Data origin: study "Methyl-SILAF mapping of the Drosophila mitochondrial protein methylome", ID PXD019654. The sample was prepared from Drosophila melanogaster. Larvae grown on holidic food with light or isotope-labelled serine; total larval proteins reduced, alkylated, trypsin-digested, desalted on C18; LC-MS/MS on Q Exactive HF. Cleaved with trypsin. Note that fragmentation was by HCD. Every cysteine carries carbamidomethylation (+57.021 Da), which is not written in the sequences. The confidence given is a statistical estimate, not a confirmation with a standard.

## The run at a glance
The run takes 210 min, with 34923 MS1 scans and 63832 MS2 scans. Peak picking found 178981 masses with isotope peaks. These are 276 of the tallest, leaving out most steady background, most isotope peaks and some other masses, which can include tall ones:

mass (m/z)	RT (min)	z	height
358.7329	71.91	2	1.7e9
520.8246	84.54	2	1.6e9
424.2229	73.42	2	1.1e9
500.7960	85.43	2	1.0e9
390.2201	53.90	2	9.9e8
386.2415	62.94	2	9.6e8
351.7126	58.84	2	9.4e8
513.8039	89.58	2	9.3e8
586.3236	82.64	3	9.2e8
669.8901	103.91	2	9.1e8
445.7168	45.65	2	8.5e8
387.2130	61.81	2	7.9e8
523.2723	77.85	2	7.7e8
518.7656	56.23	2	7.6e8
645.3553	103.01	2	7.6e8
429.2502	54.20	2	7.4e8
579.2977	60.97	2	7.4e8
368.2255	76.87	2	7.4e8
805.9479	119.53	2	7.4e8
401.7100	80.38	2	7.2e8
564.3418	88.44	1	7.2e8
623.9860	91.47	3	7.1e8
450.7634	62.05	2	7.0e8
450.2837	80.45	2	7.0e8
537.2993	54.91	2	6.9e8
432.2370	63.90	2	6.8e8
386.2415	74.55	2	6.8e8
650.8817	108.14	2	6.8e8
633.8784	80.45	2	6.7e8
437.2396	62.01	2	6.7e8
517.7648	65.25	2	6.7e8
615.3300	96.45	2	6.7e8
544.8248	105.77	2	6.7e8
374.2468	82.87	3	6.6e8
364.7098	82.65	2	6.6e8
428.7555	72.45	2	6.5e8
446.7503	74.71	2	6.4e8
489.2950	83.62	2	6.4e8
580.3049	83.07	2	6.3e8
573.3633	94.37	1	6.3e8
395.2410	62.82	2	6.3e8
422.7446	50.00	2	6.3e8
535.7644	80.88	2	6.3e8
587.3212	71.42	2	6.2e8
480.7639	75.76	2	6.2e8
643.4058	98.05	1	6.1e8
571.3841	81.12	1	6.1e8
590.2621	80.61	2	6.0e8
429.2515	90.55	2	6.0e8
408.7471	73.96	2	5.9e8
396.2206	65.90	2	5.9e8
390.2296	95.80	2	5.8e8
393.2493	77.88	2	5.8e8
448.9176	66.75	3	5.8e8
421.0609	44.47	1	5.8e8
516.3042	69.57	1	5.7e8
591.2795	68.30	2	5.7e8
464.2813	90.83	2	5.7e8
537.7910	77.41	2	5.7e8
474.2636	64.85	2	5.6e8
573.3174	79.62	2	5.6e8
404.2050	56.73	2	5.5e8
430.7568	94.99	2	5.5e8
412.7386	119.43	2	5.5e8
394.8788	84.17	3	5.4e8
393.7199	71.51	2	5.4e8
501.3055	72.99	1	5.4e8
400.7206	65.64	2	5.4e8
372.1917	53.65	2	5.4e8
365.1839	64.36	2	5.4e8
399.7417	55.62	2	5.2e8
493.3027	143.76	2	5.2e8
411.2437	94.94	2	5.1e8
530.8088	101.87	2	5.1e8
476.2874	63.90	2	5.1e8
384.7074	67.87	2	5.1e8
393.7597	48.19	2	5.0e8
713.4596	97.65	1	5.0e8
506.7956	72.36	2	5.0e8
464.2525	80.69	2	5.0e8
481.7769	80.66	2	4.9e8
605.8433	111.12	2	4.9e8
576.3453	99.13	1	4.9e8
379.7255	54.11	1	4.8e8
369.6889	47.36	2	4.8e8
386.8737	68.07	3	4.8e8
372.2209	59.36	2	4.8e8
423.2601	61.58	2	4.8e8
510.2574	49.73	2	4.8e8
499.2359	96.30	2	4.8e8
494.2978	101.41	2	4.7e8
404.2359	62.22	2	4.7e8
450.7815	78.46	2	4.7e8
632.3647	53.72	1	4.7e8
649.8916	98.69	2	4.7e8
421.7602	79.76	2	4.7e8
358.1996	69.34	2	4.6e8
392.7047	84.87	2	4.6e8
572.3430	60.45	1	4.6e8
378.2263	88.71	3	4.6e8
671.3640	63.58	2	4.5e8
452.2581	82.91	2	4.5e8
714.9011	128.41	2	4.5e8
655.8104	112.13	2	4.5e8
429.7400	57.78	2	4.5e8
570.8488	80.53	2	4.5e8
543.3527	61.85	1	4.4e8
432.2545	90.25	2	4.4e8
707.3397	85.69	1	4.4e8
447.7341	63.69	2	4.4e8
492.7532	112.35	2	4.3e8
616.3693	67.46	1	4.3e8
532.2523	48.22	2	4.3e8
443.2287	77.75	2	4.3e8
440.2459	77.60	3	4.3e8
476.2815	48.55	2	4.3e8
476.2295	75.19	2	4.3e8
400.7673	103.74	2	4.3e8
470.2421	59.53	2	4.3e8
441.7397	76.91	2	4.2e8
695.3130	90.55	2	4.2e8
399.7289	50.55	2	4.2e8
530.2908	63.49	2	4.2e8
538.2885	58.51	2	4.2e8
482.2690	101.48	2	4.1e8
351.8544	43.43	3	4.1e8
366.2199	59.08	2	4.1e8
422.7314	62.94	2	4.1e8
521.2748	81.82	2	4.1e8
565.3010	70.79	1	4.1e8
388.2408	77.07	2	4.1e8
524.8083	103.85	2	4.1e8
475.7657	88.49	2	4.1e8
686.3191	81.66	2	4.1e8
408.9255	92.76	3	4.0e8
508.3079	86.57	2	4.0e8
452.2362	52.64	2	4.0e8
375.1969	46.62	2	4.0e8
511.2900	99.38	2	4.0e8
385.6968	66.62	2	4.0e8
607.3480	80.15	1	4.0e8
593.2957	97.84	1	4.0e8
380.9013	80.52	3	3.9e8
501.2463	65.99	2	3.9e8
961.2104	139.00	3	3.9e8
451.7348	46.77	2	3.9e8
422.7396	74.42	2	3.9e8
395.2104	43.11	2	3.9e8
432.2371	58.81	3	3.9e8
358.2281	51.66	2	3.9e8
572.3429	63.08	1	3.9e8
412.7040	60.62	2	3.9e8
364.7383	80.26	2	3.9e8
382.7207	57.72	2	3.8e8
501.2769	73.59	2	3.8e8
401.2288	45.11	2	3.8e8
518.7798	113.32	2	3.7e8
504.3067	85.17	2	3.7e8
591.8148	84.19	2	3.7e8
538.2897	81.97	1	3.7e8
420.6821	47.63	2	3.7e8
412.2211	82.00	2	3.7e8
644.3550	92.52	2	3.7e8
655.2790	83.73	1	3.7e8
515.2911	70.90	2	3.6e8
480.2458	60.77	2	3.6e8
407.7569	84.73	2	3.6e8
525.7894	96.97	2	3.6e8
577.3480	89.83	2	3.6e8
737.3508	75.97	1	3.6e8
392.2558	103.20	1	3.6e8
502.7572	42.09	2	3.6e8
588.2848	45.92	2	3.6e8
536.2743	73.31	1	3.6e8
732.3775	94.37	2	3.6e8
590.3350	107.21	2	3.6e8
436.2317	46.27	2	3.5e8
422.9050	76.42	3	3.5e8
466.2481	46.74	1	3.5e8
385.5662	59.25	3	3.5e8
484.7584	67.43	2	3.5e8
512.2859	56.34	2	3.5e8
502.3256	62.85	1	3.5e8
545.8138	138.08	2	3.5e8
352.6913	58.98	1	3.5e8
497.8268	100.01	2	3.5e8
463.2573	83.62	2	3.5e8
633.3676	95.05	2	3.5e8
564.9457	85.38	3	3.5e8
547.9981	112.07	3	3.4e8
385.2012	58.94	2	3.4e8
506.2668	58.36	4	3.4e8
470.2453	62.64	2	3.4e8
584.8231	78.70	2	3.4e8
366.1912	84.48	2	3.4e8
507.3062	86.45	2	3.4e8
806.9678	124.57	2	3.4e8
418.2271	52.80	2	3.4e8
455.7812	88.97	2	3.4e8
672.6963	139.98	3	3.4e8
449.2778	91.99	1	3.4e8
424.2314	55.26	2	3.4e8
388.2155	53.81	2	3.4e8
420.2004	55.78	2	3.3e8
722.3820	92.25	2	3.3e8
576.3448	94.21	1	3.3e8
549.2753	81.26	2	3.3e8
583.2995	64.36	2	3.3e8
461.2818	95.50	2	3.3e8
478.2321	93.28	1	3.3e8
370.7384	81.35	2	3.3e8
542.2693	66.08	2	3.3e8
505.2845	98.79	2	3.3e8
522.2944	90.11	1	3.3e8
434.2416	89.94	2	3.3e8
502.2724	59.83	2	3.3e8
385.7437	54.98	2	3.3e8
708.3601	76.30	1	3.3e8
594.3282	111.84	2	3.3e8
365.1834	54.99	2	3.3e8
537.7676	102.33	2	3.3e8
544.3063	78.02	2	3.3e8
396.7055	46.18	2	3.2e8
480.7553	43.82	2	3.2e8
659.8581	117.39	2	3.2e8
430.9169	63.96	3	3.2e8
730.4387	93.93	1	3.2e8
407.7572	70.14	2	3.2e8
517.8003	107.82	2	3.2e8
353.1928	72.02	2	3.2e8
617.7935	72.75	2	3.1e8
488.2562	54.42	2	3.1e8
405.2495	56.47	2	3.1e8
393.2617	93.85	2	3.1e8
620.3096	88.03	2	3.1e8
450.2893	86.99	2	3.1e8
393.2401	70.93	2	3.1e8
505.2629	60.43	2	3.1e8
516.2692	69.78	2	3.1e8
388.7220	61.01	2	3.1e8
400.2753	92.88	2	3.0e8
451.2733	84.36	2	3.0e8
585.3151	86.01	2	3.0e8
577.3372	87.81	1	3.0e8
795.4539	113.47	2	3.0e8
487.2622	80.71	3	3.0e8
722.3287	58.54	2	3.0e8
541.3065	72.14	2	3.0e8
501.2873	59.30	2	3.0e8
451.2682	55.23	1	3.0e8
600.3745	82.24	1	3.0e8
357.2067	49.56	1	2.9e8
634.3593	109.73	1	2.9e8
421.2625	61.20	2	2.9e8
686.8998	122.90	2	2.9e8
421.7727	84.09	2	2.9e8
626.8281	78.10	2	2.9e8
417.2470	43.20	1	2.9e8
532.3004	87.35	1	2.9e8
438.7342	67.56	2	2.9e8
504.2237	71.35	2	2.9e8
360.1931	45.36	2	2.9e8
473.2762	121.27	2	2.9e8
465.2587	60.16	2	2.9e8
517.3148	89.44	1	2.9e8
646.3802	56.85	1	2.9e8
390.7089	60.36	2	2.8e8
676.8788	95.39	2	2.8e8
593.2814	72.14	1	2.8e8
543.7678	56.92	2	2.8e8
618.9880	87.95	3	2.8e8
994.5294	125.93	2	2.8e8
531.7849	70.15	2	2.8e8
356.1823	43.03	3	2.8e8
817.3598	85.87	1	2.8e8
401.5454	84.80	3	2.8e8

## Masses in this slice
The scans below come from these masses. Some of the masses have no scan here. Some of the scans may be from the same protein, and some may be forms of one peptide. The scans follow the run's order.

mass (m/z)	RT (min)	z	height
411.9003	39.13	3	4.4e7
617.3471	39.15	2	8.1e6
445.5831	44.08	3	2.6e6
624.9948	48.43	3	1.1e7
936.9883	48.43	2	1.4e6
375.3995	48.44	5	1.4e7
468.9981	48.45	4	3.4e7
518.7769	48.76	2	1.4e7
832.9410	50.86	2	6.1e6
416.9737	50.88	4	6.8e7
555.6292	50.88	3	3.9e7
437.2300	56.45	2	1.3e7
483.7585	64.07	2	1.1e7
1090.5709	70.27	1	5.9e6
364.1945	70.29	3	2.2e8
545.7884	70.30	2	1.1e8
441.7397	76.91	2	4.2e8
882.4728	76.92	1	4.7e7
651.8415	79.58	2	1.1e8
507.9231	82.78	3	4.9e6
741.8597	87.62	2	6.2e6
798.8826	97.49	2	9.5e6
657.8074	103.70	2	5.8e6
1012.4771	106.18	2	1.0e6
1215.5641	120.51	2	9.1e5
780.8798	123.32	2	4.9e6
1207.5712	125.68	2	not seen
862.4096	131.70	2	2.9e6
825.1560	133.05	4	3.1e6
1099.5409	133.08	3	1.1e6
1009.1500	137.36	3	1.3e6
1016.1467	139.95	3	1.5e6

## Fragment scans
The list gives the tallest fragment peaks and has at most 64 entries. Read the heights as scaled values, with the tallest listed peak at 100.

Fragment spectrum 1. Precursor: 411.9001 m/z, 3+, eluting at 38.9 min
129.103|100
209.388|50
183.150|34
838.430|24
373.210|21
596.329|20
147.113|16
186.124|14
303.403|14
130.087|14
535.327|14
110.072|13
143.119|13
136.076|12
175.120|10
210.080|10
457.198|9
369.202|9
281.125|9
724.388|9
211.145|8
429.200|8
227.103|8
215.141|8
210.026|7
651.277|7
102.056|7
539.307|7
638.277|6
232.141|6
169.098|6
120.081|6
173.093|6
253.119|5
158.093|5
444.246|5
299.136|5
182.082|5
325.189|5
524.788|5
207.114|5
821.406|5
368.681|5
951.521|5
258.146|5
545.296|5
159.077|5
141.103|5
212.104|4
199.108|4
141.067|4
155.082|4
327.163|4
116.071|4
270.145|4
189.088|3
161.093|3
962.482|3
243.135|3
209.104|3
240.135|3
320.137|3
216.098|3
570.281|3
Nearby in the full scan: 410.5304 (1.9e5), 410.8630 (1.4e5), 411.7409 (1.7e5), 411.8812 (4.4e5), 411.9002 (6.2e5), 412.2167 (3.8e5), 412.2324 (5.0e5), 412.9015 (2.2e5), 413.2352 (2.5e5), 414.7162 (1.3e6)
Candidate sequences:
1. GKPINQGGIHGR (99%)
Peak assignments:
838.430  y8
596.329  y6
186.124  b2
110.072  Imm-H
175.120  y1
369.202  y3
724.388  y7
539.307  y5
232.141  y2
169.098  b2-NH3
158.093  y1-NH3
325.189  int. PIN
524.788  y10^2
821.406  y8-NH3
951.521  y9

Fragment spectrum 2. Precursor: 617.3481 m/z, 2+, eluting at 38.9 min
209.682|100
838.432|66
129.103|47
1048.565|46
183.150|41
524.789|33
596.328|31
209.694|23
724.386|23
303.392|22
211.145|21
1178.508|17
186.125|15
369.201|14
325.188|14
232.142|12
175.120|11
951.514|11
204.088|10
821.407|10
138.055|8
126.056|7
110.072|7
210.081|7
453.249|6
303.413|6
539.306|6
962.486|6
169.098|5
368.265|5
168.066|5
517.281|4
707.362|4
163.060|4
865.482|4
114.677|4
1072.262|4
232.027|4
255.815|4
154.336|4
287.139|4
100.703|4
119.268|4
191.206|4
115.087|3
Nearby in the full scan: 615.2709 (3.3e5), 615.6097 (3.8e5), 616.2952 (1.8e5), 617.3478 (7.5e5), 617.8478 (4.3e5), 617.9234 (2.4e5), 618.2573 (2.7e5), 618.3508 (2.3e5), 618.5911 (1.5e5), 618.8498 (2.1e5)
Same neutral mass as scan 1, at another charge and at about the same time. Shared peaks include that scan's y2, y3, y5, y6, y7, y8, y9 and y10^2.
Candidate sequences:
1. GKPINQGGIHGR (99%)
Peak assignments:
838.432  y8
1048.565  y10
183.150  int. PI-CO
524.789  y10^2
596.328  y6
724.386  y7
211.145  int. PI
186.125  b2
369.201  y3
325.188  int. PIN
232.142  y2
175.120  y1
951.514  y9
821.407  y8-NH3
110.072  Imm-H
453.249  int. PINQ
539.306  y5
169.098  b2-NH3
707.362  y7-NH3
865.482  b9

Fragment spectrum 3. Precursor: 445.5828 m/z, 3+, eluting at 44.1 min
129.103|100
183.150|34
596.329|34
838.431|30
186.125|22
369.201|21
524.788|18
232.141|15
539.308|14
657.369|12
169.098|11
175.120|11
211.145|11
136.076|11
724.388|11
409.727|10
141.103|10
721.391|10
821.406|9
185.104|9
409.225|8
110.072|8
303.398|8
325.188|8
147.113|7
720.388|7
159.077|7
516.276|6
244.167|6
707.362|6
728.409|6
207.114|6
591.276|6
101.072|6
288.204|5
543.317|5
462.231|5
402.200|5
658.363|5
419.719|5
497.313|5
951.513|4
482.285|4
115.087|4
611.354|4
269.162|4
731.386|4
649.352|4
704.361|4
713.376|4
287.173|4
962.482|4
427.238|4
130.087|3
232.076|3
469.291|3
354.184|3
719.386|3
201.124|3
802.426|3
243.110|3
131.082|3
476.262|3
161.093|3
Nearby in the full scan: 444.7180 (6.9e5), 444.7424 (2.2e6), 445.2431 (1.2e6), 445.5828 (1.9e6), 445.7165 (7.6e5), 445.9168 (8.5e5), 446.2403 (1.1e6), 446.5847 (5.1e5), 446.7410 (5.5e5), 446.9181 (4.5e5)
Against scan 2, the neutral mass is about 101.04 Da heavier. Shared peaks include scan 2's y2, y3, y5, y6, y7, y8, y9 and y10^2. Shifted by that mass: scan 2's b2 to 287.173 (b3 here).
Candidate sequences:
1. TGKPINQGGIHGR (99%)
Peak assignments:
183.150  int. PI-CO
596.329  y6
838.431  y8
186.125  int. GK
369.201  y3
524.788  y10^2
232.141  y2
539.308  y5
175.120  y1
211.145  int. PI
724.388  y7
821.406  y8-NH3
185.104  y3^2
110.072  Imm-H
325.188  int. PIN
159.077  b2
516.276  y10-NH3^2
707.362  y7-NH3
101.072  Imm-Q
419.719  y8^2
497.313  b5
951.513  y9
482.285  y4
611.354  b6
269.162  b3-H2O
287.173  b3
354.184  y7-NH3^2
243.110  int. NQ
131.082  a2
476.262  y9^2

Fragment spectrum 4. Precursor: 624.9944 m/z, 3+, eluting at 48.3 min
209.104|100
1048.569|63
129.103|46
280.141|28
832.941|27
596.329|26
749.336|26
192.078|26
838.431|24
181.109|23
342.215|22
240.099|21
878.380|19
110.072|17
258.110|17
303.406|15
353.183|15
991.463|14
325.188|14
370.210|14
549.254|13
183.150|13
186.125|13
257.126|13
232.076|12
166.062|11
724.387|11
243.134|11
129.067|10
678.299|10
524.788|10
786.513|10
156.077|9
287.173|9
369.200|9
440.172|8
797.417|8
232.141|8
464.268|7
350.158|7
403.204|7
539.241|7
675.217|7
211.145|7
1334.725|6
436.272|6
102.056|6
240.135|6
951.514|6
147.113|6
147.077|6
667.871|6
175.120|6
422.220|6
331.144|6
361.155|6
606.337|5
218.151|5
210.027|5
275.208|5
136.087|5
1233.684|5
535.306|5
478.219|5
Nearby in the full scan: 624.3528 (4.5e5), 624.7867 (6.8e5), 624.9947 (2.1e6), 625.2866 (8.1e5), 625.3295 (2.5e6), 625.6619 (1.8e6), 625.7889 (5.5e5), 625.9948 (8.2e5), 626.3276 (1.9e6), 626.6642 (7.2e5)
Relative to scan 3, this peptide measures about 538.23 Da heavier. Shared peaks include that scan's y1, y2, y3, y6, y7, y8, y9 and y10^2.
Candidate sequences:
1. AHACVTGKPINQGGIHGR (99%)
Peak assignments:
209.104  b2
1048.569  y10
280.141  b3
832.941  y16^2
596.329  y6
838.431  y8
181.109  a2
110.072  Imm-H
325.188  int. PIN
183.150  int. PI-CO
186.125  int. GK
232.076  int. AC
724.387  y7
524.788  y10^2
287.173  int. TGK
369.200  y3
440.172  b4
797.417  y15^2
232.141  y2
539.241  b5
211.145  int. PI
1334.725  y13
951.514  y9
667.871  y13^2
175.120  y1
331.144  int. ACV
361.155  int. CVT
1233.684  y12

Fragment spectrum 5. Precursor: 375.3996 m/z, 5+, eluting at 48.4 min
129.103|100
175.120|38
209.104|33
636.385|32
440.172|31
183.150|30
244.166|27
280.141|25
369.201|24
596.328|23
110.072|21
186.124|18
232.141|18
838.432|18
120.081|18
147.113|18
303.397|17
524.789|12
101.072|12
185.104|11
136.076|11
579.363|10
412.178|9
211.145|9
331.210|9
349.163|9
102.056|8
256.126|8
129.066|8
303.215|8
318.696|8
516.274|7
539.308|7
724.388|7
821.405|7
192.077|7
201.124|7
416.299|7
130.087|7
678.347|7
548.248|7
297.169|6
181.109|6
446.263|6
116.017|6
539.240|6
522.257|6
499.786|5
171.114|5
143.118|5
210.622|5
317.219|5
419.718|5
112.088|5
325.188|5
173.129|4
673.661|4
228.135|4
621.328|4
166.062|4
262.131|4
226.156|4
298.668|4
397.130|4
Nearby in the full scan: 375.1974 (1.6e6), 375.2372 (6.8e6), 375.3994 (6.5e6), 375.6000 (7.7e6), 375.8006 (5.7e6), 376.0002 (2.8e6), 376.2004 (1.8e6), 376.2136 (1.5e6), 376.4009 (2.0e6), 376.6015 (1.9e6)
The same neutral mass as scan 4, in a different charge state and at about the same time. Recurring here: that scan's b5, y1, y2, y3, y6, y7, y8 and y10^2.
Candidate sequences:
1. AHACVTGKPINQGGIHGR (99%)
Peak assignments:
175.120  y1
209.104  b2
440.172  b4
280.141  b3
369.201  y3
596.328  y6
110.072  Imm-H
232.141  y2
838.432  y8
524.789  y10^2
101.072  Imm-Q
185.104  y3^2
412.178  a4
349.163  b7^2
516.274  y10-NH3^2
539.308  y5
724.388  y7
181.109  a2
539.240  b5
419.718  y8^2
112.088  Imm-R-NH3
325.188  int. PIN
228.135  int. GGI
262.131  b3-H2O
298.668  y6^2

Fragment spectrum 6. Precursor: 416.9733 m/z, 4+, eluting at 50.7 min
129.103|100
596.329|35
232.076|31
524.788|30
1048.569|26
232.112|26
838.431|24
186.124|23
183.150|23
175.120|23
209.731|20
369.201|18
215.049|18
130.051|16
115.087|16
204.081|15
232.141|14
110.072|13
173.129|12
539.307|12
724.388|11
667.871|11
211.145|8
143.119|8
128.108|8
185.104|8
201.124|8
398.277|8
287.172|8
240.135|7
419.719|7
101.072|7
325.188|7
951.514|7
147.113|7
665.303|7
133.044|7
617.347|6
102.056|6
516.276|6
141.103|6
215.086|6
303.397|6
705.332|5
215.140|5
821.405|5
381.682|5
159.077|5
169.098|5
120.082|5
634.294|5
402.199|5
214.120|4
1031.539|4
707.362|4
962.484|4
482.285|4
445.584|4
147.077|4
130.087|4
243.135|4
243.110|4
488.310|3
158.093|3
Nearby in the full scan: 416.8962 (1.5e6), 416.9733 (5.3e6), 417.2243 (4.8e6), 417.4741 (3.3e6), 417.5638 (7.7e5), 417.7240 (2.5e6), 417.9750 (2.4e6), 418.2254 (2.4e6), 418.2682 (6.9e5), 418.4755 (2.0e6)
Against scan 4, the neutral mass is about 208.10 Da lighter. Recurring here: that scan's y3, y6, y7, y8, y9, y10, y10^2 and y13^2. Moved by the same mass: that scan's b4 to 232.076 (b2 here).
Candidate sequences:
1. ACVTGKPINQGGIHGR (99%)
Peak assignments:
596.329  y6
232.076  b2
524.788  y10^2
1048.569  y10
838.431  y8
186.124  int. GK
183.150  int. PI-CO
175.120  y1
369.201  y3
204.081  a2
232.141  y2
110.072  Imm-H
173.129  int. VT-CO
539.307  y5
724.388  y7
667.871  y13^2
211.145  int. PI
185.104  y3^2
201.124  int. VT
287.172  int. TGK
419.719  y8^2
101.072  Imm-Q
325.188  int. PIN
951.514  y9
133.044  Imm-C(cam)
617.347  y12^2
516.276  y10-NH3^2
821.405  y8-NH3
159.077  int. TG
1031.539  y10-NH3
707.362  y7-NH3
482.285  y4
445.584  y13^3
243.110  int. NQ
158.093  y1-NH3

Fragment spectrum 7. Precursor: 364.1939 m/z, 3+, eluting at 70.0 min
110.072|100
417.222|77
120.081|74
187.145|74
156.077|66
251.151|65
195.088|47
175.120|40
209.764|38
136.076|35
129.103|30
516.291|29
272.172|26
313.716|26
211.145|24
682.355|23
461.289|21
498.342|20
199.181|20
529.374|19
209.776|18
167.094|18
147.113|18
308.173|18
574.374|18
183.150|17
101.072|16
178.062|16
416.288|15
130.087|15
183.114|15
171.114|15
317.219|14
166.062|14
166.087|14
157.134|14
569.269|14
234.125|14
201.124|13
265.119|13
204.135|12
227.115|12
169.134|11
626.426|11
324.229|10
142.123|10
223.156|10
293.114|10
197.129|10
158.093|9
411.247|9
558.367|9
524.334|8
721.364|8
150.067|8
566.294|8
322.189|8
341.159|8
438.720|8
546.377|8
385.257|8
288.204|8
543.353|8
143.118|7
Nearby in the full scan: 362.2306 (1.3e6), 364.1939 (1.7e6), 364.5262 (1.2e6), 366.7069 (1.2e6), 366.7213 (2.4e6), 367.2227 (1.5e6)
Candidate sequences:
1. TIGHLDINAH (85%)
Peak assignments:
110.072  Imm-H
187.145  a2
156.077  y1
682.355  y6
308.173  int. IGH
569.269  y5
227.115  y2
197.129  b2-H2O
341.159  y3
438.720  y8^2

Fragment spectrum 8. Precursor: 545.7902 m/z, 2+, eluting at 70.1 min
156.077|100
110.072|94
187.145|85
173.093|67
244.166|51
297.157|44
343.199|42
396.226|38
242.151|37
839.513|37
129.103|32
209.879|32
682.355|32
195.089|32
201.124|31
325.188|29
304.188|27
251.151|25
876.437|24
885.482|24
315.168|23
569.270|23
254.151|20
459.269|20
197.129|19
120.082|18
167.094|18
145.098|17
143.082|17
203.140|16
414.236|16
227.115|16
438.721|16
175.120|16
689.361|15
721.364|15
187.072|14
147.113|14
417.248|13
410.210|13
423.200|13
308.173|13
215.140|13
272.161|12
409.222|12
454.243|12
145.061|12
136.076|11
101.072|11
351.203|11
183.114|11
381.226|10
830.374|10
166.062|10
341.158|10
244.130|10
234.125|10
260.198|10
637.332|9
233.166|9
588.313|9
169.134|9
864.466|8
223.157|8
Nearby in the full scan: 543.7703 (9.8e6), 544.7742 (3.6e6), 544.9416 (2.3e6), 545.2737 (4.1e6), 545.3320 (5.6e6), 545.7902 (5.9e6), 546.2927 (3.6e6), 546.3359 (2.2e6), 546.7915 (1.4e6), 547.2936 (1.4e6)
The same neutral mass as scan 7, at another charge and at about the same time. Shared peaks include that scan's y1, y2, y3, y5, y6 and y8^2.
Candidate sequences:
1. TIGHLDINAH (99%)
Peak assignments:
156.077  y1
110.072  Imm-H
187.145  a2
244.166  a3
682.355  y6
876.437  y8
569.270  y5
254.151  b3-H2O
197.129  b2-H2O
227.115  y2
438.721  y8^2
410.210  y7^2
423.200  int. GHLD
308.173  int. IGH
215.140  b2
272.161  b3
409.222  b4
454.243  y4
381.226  a4
341.158  y3
637.332  b6
864.466  b8

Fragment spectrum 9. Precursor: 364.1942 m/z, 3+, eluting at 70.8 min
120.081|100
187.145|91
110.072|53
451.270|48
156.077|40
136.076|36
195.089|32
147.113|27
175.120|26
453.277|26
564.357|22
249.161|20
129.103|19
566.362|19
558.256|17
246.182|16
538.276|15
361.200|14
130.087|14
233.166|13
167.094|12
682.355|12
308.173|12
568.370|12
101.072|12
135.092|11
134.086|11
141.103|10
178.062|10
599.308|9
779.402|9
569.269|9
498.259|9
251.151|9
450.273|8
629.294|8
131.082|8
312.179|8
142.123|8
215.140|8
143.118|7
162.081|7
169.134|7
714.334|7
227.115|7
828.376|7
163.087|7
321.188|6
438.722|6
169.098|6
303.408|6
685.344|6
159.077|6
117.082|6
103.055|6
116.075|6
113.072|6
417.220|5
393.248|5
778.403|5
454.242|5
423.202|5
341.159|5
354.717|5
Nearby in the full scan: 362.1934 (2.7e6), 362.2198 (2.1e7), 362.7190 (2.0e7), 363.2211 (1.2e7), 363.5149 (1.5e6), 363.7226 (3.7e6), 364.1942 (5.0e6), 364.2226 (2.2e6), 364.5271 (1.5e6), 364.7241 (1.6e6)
Same precursor as scan 7. Shared peaks include scan 7's y1, y2, y3, y5, y6 and y8^2.
Candidate sequences:
1. TIGHLDINAH (95%)
Peak assignments:
187.145  a2
110.072  Imm-H
156.077  y1
682.355  y6
308.173  int. IGH
569.269  y5
215.140  b2
227.115  y2
438.722  y8^2
454.242  y4
423.202  int. GHLD
341.159  y3

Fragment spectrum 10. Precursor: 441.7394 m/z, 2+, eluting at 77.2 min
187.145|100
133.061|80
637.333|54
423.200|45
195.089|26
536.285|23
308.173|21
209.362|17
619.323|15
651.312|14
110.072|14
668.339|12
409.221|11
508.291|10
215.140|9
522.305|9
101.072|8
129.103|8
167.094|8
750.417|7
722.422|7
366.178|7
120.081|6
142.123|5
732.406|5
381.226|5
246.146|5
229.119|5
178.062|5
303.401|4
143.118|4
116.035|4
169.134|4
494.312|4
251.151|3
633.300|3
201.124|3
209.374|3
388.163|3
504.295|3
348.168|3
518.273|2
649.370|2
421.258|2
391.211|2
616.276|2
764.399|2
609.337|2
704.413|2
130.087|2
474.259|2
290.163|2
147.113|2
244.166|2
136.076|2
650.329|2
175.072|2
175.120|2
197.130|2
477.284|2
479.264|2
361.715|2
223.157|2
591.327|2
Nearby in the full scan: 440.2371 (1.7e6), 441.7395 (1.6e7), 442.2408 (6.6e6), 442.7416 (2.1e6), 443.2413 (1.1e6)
Relative to scan 9, the neutral mass is about 208.10 Da lighter. Shared peaks include scan 9's b2. Shifted by that mass: scan 9's y3 to 133.061 (y1 here), y4 to 246.146 (y2 here), y6 to 474.259 (y4 here).
Candidate sequences:
1. TIGHLDIN (99%)
Peak assignments:
187.145  a2
133.061  y1
637.333  b6
423.200  int. GHLD
195.089  int. GH
308.173  int. IGH
619.323  b6-H2O
651.312  y6-NH3
110.072  Imm-H
668.339  y6
409.221  b4
215.140  b2
522.305  b5
167.094  int. GH-CO
750.417  b7
722.422  a7
366.178  int. HLD
732.406  b7-H2O
381.226  a4
246.146  y2
229.119  y2-NH3
116.035  y1-NH3
494.312  a5
251.151  int. HL
504.295  b5-H2O
421.258  int. IGHL
391.211  y7^2
764.399  y7-NH3
609.337  a6
474.259  y4
244.166  a3
650.329  y6-H2O
197.130  b2-H2O
479.264  int. HLDI
223.157  int. HL-CO

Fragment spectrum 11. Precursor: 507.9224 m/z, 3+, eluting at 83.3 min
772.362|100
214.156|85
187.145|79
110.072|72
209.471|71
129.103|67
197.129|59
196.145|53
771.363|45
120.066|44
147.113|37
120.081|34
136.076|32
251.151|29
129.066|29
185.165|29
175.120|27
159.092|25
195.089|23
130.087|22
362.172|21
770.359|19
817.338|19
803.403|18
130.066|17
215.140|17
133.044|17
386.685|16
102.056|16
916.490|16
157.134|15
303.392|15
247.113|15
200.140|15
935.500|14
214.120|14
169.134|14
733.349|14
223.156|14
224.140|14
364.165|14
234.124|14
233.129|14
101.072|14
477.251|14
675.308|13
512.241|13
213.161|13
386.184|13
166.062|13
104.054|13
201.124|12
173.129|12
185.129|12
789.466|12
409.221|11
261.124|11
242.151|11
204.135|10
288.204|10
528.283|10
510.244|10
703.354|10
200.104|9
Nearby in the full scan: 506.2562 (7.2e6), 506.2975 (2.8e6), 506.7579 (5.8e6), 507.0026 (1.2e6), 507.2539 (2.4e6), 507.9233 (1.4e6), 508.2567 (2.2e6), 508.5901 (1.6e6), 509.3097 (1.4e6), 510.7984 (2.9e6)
Candidate sequences:
1. TIGHLDINAHACVT (45%)
Peak assignments:
187.145  a2
110.072  Imm-H
197.129  b2-H2O
120.066  y1
215.140  b2
133.044  Imm-C(cam)
102.056  y1-H2O
935.500  b9
201.124  y2-H2O
409.221  b4

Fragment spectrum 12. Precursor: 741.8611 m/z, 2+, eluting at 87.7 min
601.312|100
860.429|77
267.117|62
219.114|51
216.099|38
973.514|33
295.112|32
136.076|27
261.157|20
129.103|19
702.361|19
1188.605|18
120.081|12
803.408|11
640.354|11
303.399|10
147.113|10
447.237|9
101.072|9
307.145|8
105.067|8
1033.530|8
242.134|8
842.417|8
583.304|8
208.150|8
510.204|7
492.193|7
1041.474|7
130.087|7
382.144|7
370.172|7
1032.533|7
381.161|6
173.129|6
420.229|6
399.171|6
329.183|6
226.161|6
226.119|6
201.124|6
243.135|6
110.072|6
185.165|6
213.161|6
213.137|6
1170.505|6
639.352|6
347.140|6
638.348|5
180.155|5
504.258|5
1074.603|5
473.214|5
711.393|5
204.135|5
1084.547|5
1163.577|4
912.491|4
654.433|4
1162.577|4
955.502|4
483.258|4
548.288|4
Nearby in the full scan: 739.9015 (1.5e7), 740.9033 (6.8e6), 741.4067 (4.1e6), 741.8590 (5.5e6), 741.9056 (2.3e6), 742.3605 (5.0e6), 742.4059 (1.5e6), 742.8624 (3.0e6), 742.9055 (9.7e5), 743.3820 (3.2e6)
Candidate sequences:
1. YMSQIGTTPGWGGK (99%)
Peak assignments:
601.312  y6
860.429  y9
267.117  a2
216.099  int. SQ
973.514  y10
295.112  b2
136.076  Imm-Y
261.157  y3
129.103  y1-H2O
702.361  y7
1188.605  y12
803.408  y8
147.113  y1
447.237  y4
101.072  Imm-Q
842.417  y9-H2O
510.204  b4
492.193  b4-H2O
130.087  y1-NH3
382.144  b3
329.183  int. SQI
347.140  int. MSQ
504.258  y5
204.135  y2
1084.547  y11-NH3
955.502  y10-H2O

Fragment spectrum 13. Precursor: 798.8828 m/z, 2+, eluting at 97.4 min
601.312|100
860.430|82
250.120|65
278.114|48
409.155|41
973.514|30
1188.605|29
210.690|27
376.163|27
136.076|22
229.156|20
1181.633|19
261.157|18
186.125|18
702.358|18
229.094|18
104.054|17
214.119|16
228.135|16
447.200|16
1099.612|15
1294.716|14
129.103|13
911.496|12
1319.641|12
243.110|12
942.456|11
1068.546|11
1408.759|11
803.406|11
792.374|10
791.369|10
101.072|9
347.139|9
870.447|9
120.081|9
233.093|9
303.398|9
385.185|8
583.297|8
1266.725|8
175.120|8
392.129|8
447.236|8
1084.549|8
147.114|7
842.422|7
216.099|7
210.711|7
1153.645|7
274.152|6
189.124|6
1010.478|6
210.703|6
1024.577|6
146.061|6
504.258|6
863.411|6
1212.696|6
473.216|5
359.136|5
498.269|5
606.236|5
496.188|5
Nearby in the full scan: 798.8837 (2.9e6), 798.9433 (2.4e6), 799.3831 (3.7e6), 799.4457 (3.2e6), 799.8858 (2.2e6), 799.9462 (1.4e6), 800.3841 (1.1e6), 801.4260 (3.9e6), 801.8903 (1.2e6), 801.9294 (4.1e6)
Relative to scan 12, this peptide measures about 114.04 Da heavier. Recurring here: scan 12's y4, y5, y6, y7, y8, y9, y10 and y12. Shifted by that mass: scan 12's b2 to 409.155 (b3 here), b3 to 496.188 (b4 here).
Candidate sequences:
1. NYMSQIGTTPGWGGK (99%)
Peak assignments:
601.312  y6
860.430  y9
250.120  a2
278.114  b2
409.155  b3
973.514  y10
1188.605  y12
136.076  Imm-Y
261.157  y3
186.125  y2-H2O
702.358  y7
104.054  Imm-M
129.103  y1-H2O
1319.641  y13
803.406  y8
101.072  Imm-Q
347.139  int. MSQ
392.129  b3-NH3
447.236  y4
1084.549  y11-NH3
147.114  y1
842.422  y9-H2O
216.099  int. SQ
504.258  y5
606.236  b5-H2O
496.188  b4

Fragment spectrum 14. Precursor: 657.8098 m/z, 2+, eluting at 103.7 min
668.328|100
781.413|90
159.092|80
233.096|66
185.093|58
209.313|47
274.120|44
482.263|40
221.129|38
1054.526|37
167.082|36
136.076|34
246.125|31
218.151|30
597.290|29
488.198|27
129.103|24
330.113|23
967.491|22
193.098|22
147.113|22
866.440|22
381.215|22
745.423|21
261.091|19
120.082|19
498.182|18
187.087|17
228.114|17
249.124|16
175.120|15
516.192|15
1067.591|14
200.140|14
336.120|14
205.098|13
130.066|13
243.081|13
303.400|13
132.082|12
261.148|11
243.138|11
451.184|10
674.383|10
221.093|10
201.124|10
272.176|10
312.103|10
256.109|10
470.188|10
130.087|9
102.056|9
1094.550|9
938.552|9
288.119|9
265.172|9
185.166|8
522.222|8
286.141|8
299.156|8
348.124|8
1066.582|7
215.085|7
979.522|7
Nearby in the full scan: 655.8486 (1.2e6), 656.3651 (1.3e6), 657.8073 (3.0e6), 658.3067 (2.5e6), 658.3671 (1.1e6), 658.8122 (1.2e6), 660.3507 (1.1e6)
Candidate sequences:
1. EMSWIADTYAK (99%)
Peak assignments:
668.328  y6
781.413  y7
159.092  Imm-W
233.096  a2
274.120  int. SW
482.263  y4
1054.526  y9
136.076  Imm-Y
246.125  int. SW-CO
218.151  y2
597.290  y5
129.103  y1-H2O
330.113  b3-H2O
967.491  y8
147.113  y1
381.215  y3
261.091  b2
516.192  b4-H2O
200.140  y2-H2O
243.081  b2-H2O
451.184  int. ADTY
201.124  y2-NH3
256.109  int. SW-H2O
130.087  y1-NH3
102.056  a1
288.119  int. ADT
348.124  b3

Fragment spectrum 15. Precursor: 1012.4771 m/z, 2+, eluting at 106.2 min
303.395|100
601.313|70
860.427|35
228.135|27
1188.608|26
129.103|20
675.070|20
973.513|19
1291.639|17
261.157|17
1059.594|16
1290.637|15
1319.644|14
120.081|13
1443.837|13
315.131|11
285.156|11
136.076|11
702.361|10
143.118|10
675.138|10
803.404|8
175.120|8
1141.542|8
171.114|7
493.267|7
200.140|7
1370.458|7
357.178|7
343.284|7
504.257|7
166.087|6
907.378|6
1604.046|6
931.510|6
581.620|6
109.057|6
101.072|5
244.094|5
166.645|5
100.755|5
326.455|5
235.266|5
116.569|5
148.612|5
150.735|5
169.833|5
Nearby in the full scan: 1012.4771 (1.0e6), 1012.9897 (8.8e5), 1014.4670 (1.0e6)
Compared with scan 13, this peptide measures about 427.19 Da heavier. The peaks in common include that scan's y5, y6, y7, y8, y9, y10, y12 and y13.
Candidate sequences:
1. INEANYMSQIGTTPGWGGK (90%)
Peak assignments:
601.313  y6
860.427  y9
228.135  b2
1188.608  y12
129.103  y1-H2O
973.513  y10
261.157  y3
1319.644  y13
315.131  int. NEA
136.076  Imm-Y
702.361  y7
143.118  int. IG-CO
803.404  y8
171.114  int. IG
200.140  a2
357.178  b3
504.257  y5
101.072  Imm-Q
244.094  int. NE

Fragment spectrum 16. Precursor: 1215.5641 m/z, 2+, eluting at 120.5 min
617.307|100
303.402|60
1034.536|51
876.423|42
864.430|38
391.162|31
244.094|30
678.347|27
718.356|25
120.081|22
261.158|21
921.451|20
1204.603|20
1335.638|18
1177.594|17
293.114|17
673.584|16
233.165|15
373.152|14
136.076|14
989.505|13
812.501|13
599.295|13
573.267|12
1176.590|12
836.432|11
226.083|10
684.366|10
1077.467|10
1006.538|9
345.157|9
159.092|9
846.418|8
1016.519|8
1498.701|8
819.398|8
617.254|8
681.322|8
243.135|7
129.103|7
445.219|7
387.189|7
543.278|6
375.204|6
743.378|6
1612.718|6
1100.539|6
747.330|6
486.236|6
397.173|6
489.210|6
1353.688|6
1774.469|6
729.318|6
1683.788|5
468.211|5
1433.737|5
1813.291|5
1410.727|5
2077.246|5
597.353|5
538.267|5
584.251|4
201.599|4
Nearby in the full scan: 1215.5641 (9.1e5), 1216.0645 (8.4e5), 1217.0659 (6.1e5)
Candidate sequences:
1. ENFINEANYMSQIGTTPGW(ox)GGK (80%)
2. ENFINEANYMSQIGTTP(ox)GWGGK (15%)
Peak assignments under the best match:
617.307  y6
876.423  y9
391.162  b3
244.094  b2
718.356  y7
120.081  Imm-F
261.158  y3
1204.603  y12
1335.638  y13
373.152  b3-H2O
136.076  Imm-Y
989.505  y10
226.083  b2-H2O
1077.467  b9-H2O
159.092  Imm-W
1498.701  y14
819.398  y8
129.103  y1-H2O
445.219  y4-H2O
375.204  int. NFI
1100.539  y11-NH3
747.330  b6
486.236  b4-H2O
729.318  b6-H2O
1683.788  y16

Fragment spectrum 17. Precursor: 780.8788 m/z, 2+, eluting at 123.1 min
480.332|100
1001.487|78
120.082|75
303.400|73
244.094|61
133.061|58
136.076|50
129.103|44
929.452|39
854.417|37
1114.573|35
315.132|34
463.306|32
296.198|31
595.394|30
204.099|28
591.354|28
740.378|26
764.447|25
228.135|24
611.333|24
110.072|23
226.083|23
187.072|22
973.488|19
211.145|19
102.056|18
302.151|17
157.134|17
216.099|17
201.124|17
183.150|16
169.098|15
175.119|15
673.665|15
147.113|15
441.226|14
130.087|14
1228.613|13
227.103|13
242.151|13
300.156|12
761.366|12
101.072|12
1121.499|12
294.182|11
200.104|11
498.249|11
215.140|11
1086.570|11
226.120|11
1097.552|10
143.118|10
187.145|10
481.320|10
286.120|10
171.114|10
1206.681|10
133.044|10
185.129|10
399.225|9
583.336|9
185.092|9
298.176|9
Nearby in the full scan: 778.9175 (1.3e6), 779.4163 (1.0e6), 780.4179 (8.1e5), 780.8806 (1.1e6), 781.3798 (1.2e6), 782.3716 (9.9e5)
Candidate sequences:
1. GVFHGLENFINEAN (99%)
Peak assignments:
1001.487  b9
120.082  Imm-F
133.061  y1
129.103  a2
854.417  b8
1114.573  b10
315.132  y3-H2O
204.099  y2
740.378  b7
611.333  b6
110.072  Imm-H
187.072  y2-NH3
973.488  a9
102.056  Imm-E
441.226  b4
1228.613  b11
300.156  int. GLE
498.249  b5
1097.552  b10-NH3
583.336  a6

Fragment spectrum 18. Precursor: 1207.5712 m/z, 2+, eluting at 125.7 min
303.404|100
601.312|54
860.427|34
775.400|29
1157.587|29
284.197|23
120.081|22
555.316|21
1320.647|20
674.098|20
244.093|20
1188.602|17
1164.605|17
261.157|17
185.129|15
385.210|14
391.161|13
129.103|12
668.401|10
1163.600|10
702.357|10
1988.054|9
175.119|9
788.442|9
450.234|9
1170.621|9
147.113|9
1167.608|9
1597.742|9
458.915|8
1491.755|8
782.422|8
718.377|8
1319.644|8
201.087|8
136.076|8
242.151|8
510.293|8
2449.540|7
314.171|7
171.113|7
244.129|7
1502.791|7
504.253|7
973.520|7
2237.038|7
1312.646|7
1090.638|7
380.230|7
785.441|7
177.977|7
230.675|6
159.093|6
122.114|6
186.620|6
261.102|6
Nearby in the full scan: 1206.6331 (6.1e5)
Against scan 15, this peptide measures about 390.19 Da heavier. Recurring here: scan 15's y3, y6, y7, y9, y10, y12 and y13.
Candidate sequences:
1. ENFINEANYMSQIGTTPGWGGK (90%)
Peak assignments:
601.312  y6
860.427  y9
120.081  Imm-F
244.093  b2
1188.602  y12
261.157  y3
391.161  b3
129.103  y1-H2O
702.357  y7
147.113  y1
1319.644  y13
136.076  Imm-Y
244.129  y3-NH3
973.520  y10
159.093  Imm-W

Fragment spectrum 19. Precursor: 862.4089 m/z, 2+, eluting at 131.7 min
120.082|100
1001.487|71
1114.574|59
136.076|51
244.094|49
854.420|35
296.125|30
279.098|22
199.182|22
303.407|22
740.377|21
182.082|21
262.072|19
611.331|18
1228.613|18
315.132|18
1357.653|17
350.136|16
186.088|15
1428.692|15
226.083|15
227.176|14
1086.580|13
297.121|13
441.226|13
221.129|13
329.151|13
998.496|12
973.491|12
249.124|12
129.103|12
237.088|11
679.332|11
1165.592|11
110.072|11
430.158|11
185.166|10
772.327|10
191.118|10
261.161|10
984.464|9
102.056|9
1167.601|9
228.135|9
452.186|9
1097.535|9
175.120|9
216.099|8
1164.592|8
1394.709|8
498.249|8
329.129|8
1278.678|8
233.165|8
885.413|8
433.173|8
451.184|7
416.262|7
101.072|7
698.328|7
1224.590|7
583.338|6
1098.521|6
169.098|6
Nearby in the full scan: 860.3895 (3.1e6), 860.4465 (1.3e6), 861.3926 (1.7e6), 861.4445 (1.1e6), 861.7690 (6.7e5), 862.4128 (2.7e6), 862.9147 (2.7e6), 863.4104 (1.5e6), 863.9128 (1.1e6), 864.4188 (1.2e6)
Against scan 17, the neutral mass is about 163.06 Da heavier. The peaks in common include scan 17's b4, b5, b6, b7, b8, b9, b10 and b11. Shifted by that mass: that scan's y1 to 296.125 (y2 here).
Candidate sequences:
1. GVFHGLENFINEANY (99%)
Peak assignments:
120.082  Imm-F
1001.487  b9
1114.574  b10
136.076  Imm-Y
244.094  int. EN
854.420  b8
296.125  y2
279.098  y2-NH3
740.377  b7
182.082  y1
611.331  b6
1228.613  b11
315.132  int. NEA
1357.653  b12
350.136  y3-NH3
186.088  int. AN
1428.692  b13
226.083  int. EN-H2O
1086.580  a10
297.121  int. NEA-H2O
441.226  b4
973.491  a9
129.103  a2
679.332  b12^2
110.072  Imm-H
261.161  int. FI
984.464  b9-NH3
102.056  Imm-E
228.135  int. IN
1097.535  b10-NH3
216.099  int. EN-CO
498.249  b5
233.165  int. FI-CO
583.338  a6

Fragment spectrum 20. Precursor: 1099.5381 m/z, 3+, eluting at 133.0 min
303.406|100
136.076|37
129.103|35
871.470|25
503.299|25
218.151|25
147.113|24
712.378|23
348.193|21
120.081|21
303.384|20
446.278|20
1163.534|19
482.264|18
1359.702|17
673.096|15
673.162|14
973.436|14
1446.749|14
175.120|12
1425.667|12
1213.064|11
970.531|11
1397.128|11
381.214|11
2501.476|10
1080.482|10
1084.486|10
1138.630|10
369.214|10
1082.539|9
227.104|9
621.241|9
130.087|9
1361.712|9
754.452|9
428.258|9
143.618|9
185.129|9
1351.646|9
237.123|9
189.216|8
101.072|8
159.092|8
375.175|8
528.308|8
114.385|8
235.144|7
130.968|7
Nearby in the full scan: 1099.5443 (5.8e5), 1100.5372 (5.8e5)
Candidate sequences:
1. KGFIGPGVDVPAPDMGTGEREMSWIADTYAK via the M+1 peak (90%)
Peak assignments:
136.076  Imm-Y
129.103  y1-H2O
871.470  b9
503.299  b5
218.151  y2
147.113  y1
120.081  Imm-F
446.278  b4
1163.534  y21^2
482.264  y4
973.436  y17^2
1425.667  y27^2
1213.064  y22^2
970.531  b10
381.214  y3
1138.630  b12
130.087  y1-NH3
185.129  int. IA
159.092  Imm-W

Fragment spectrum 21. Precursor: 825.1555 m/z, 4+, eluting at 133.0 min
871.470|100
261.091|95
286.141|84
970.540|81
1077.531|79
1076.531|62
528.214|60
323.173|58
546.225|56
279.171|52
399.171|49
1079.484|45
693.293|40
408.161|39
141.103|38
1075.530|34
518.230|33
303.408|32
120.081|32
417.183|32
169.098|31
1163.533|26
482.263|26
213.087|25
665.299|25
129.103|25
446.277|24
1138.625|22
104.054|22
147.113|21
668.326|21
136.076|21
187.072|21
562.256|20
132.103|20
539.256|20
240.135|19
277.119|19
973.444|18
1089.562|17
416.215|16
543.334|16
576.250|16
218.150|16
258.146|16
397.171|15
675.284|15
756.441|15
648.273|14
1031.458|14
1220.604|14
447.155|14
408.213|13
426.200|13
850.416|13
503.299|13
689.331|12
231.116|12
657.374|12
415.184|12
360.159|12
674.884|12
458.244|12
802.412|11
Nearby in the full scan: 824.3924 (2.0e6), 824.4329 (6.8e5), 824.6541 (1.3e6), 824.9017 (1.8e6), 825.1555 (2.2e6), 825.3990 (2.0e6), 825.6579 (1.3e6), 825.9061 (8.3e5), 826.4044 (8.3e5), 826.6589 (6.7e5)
Candidate sequences:
1. KGFIGPGVDVPAPDMGTGEREMSWIADTYAK via the M+2 peak (90%)
Peak assignments:
871.470  b9
970.540  b10
1079.484  y19^2
120.081  Imm-F
169.098  b2-NH3
1163.533  y21^2
482.263  y4
129.103  y1-H2O
446.277  b4
1138.625  b12
104.054  Imm-M
147.113  y1
668.326  y6
136.076  Imm-Y
973.444  y17^2
218.150  y2
756.441  b8
503.299  b5
657.374  b7
458.244  int. SWIA

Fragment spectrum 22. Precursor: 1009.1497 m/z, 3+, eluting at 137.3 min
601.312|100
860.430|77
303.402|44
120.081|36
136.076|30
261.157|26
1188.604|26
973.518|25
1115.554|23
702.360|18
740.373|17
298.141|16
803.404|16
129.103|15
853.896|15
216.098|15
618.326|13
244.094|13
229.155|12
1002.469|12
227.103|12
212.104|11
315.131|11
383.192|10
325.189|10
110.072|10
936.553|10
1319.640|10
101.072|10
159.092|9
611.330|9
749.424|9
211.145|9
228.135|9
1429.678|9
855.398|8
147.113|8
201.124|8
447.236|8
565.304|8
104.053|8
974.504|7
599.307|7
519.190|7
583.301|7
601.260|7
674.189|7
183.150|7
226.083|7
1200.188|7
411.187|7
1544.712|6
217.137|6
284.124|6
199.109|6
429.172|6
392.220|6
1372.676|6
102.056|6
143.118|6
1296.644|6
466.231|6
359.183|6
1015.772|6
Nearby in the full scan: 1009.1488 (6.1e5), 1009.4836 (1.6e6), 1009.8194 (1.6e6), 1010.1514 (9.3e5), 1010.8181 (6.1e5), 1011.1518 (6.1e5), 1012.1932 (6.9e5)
Against scan 18, this peptide measures about 611.30 Da heavier. The peaks in common include scan 18's y1, y3, y6, y7, y9, y10, y12 and y13. Shifted by that mass: that scan's b2 to 855.398 (b8 here), b3 to 1002.469 (b9 here).
Candidate sequences:
1. GVFHGLEN(deam)FINEANYMSQIGTTPGWGGK (99%)
Peak assignments:
601.312  y6
860.430  y9
120.081  Imm-F
136.076  Imm-Y
261.157  y3
1188.604  y12
973.518  y10
1115.554  b10
702.360  y7
740.373  b7
803.404  y8
129.103  a2
853.896  b15^2
216.098  int. SQ
244.094  int. NE
1002.469  b9
315.131  int. NEA
110.072  Imm-H
1319.640  y13
101.072  Imm-Q
159.092  Imm-W
611.330  b6
228.135  int. IN
1429.678  b13
855.398  b8
147.113  y1
447.236  y4
104.053  Imm-M
226.083  int. NE-H2O
199.109  int. TP
429.172  int. NEAN
102.056  Imm-E

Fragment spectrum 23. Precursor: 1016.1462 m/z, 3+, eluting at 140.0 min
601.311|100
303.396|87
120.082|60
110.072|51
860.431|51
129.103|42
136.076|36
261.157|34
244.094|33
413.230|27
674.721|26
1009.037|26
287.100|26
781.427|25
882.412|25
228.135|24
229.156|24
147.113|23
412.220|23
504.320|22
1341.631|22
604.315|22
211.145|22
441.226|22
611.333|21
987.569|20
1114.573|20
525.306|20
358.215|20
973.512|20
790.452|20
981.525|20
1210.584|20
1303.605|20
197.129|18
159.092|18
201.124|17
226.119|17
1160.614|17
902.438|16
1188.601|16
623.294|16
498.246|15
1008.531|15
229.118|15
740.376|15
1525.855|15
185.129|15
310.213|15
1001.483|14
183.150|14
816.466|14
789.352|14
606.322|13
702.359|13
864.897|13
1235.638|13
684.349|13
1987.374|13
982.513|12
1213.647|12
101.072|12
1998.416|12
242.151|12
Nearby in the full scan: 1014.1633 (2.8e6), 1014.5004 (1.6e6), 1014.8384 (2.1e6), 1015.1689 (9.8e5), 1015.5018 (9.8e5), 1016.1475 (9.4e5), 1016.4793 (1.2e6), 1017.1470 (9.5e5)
Candidate sequences:
1. GVFHGLENFINEANYMSQIGTTPGWGGK and a sodium ion in place of a proton (+21.982 Da), position not fixed by the fragments (40%)
Peak assignments:
601.311  y6
120.082  Imm-F
110.072  Imm-H
860.431  y9
129.103  a2
136.076  Imm-Y
261.157  y3
244.094  int. EN
413.230  a4
228.135  int. IN
147.113  y1
441.226  b4
611.333  b6
1114.573  b10
973.512  y10
1303.605  y24^2
159.092  Imm-W
1188.601  y12
498.246  b5
740.376  b7
1001.483  b9
702.359  y7
684.349  y7-H2O
101.072  Imm-Q
242.151  int. QI

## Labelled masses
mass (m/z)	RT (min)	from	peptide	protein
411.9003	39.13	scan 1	GKPINQGGIHGR	Gdh
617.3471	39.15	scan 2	GKPINQGGIHGR	Gdh
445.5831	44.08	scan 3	TGKPINQGGIHGR	Gdh
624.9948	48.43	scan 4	AHACVTGKPINQGGIHGR	Gdh
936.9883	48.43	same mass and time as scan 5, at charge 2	AHACVTGKPINQGGIHGR	Gdh
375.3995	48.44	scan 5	AHACVTGKPINQGGIHGR	Gdh
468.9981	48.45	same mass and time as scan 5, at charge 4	AHACVTGKPINQGGIHGR	Gdh
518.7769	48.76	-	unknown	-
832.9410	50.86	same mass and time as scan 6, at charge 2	ACVTGKPINQGGIHGR	Gdh
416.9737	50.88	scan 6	ACVTGKPINQGGIHGR	Gdh
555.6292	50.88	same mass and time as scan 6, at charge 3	ACVTGKPINQGGIHGR	Gdh
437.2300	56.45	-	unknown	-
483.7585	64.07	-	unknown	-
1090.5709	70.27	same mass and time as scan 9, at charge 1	TIGHLDINAH	Gdh
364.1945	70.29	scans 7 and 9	TIGHLDINAH	Gdh
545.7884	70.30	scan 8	TIGHLDINAH	Gdh
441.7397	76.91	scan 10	TIGHLDIN	Gdh
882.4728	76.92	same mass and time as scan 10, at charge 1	TIGHLDIN	Gdh
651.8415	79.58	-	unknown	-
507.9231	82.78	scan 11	TIGHLDINAHACVT (only a guess)	Gdh, if the peptide is right
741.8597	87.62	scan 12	YMSQIGTTPGWGGK	Gdh
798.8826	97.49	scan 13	NYMSQIGTTPGWGGK	Gdh
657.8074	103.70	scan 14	EMSWIADTYAK	Gdh
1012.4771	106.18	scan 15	INEANYMSQIGTTPGWGGK	Gdh
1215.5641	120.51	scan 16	ENFINEANYMSQIGTTPGW(ox)GGK (site uncertain)	Gdh
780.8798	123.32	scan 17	GVFHGLENFINEAN	Gdh
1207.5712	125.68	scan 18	ENFINEANYMSQIGTTPGWGGK	Gdh
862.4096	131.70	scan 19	GVFHGLENFINEANY	Gdh
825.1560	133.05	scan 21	KGFIGPGVDVPAPDMGTGEREMSWIADTYAK via the M+2 peak	Gdh
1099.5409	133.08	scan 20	KGFIGPGVDVPAPDMGTGEREMSWIADTYAK via the M+1 peak	Gdh
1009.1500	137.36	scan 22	GVFHGLEN(deam)FINEANYMSQIGTTPGWGGK	Gdh
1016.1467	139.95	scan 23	GVFHGLENFINEANYMSQIGTTPGWGGK plus a sodium ion in place of a proton (+21.982 Da), site not determined (only a guess)	Gdh, if the peptide is right

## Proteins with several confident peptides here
- Scans 1, 2, 3, 4, 5, 6, 7, 8, 9, 10, 12, 13, 14, 15, 16, 17, 18, 19, 20, 21 and 22: 15 peptides of Glutamate dehydrogenase, mitochondrial (Gdh, P54385). These scans cover residues 203-259 and 266-293 of its 562 residues. Scans 11 and 23 may belong here too.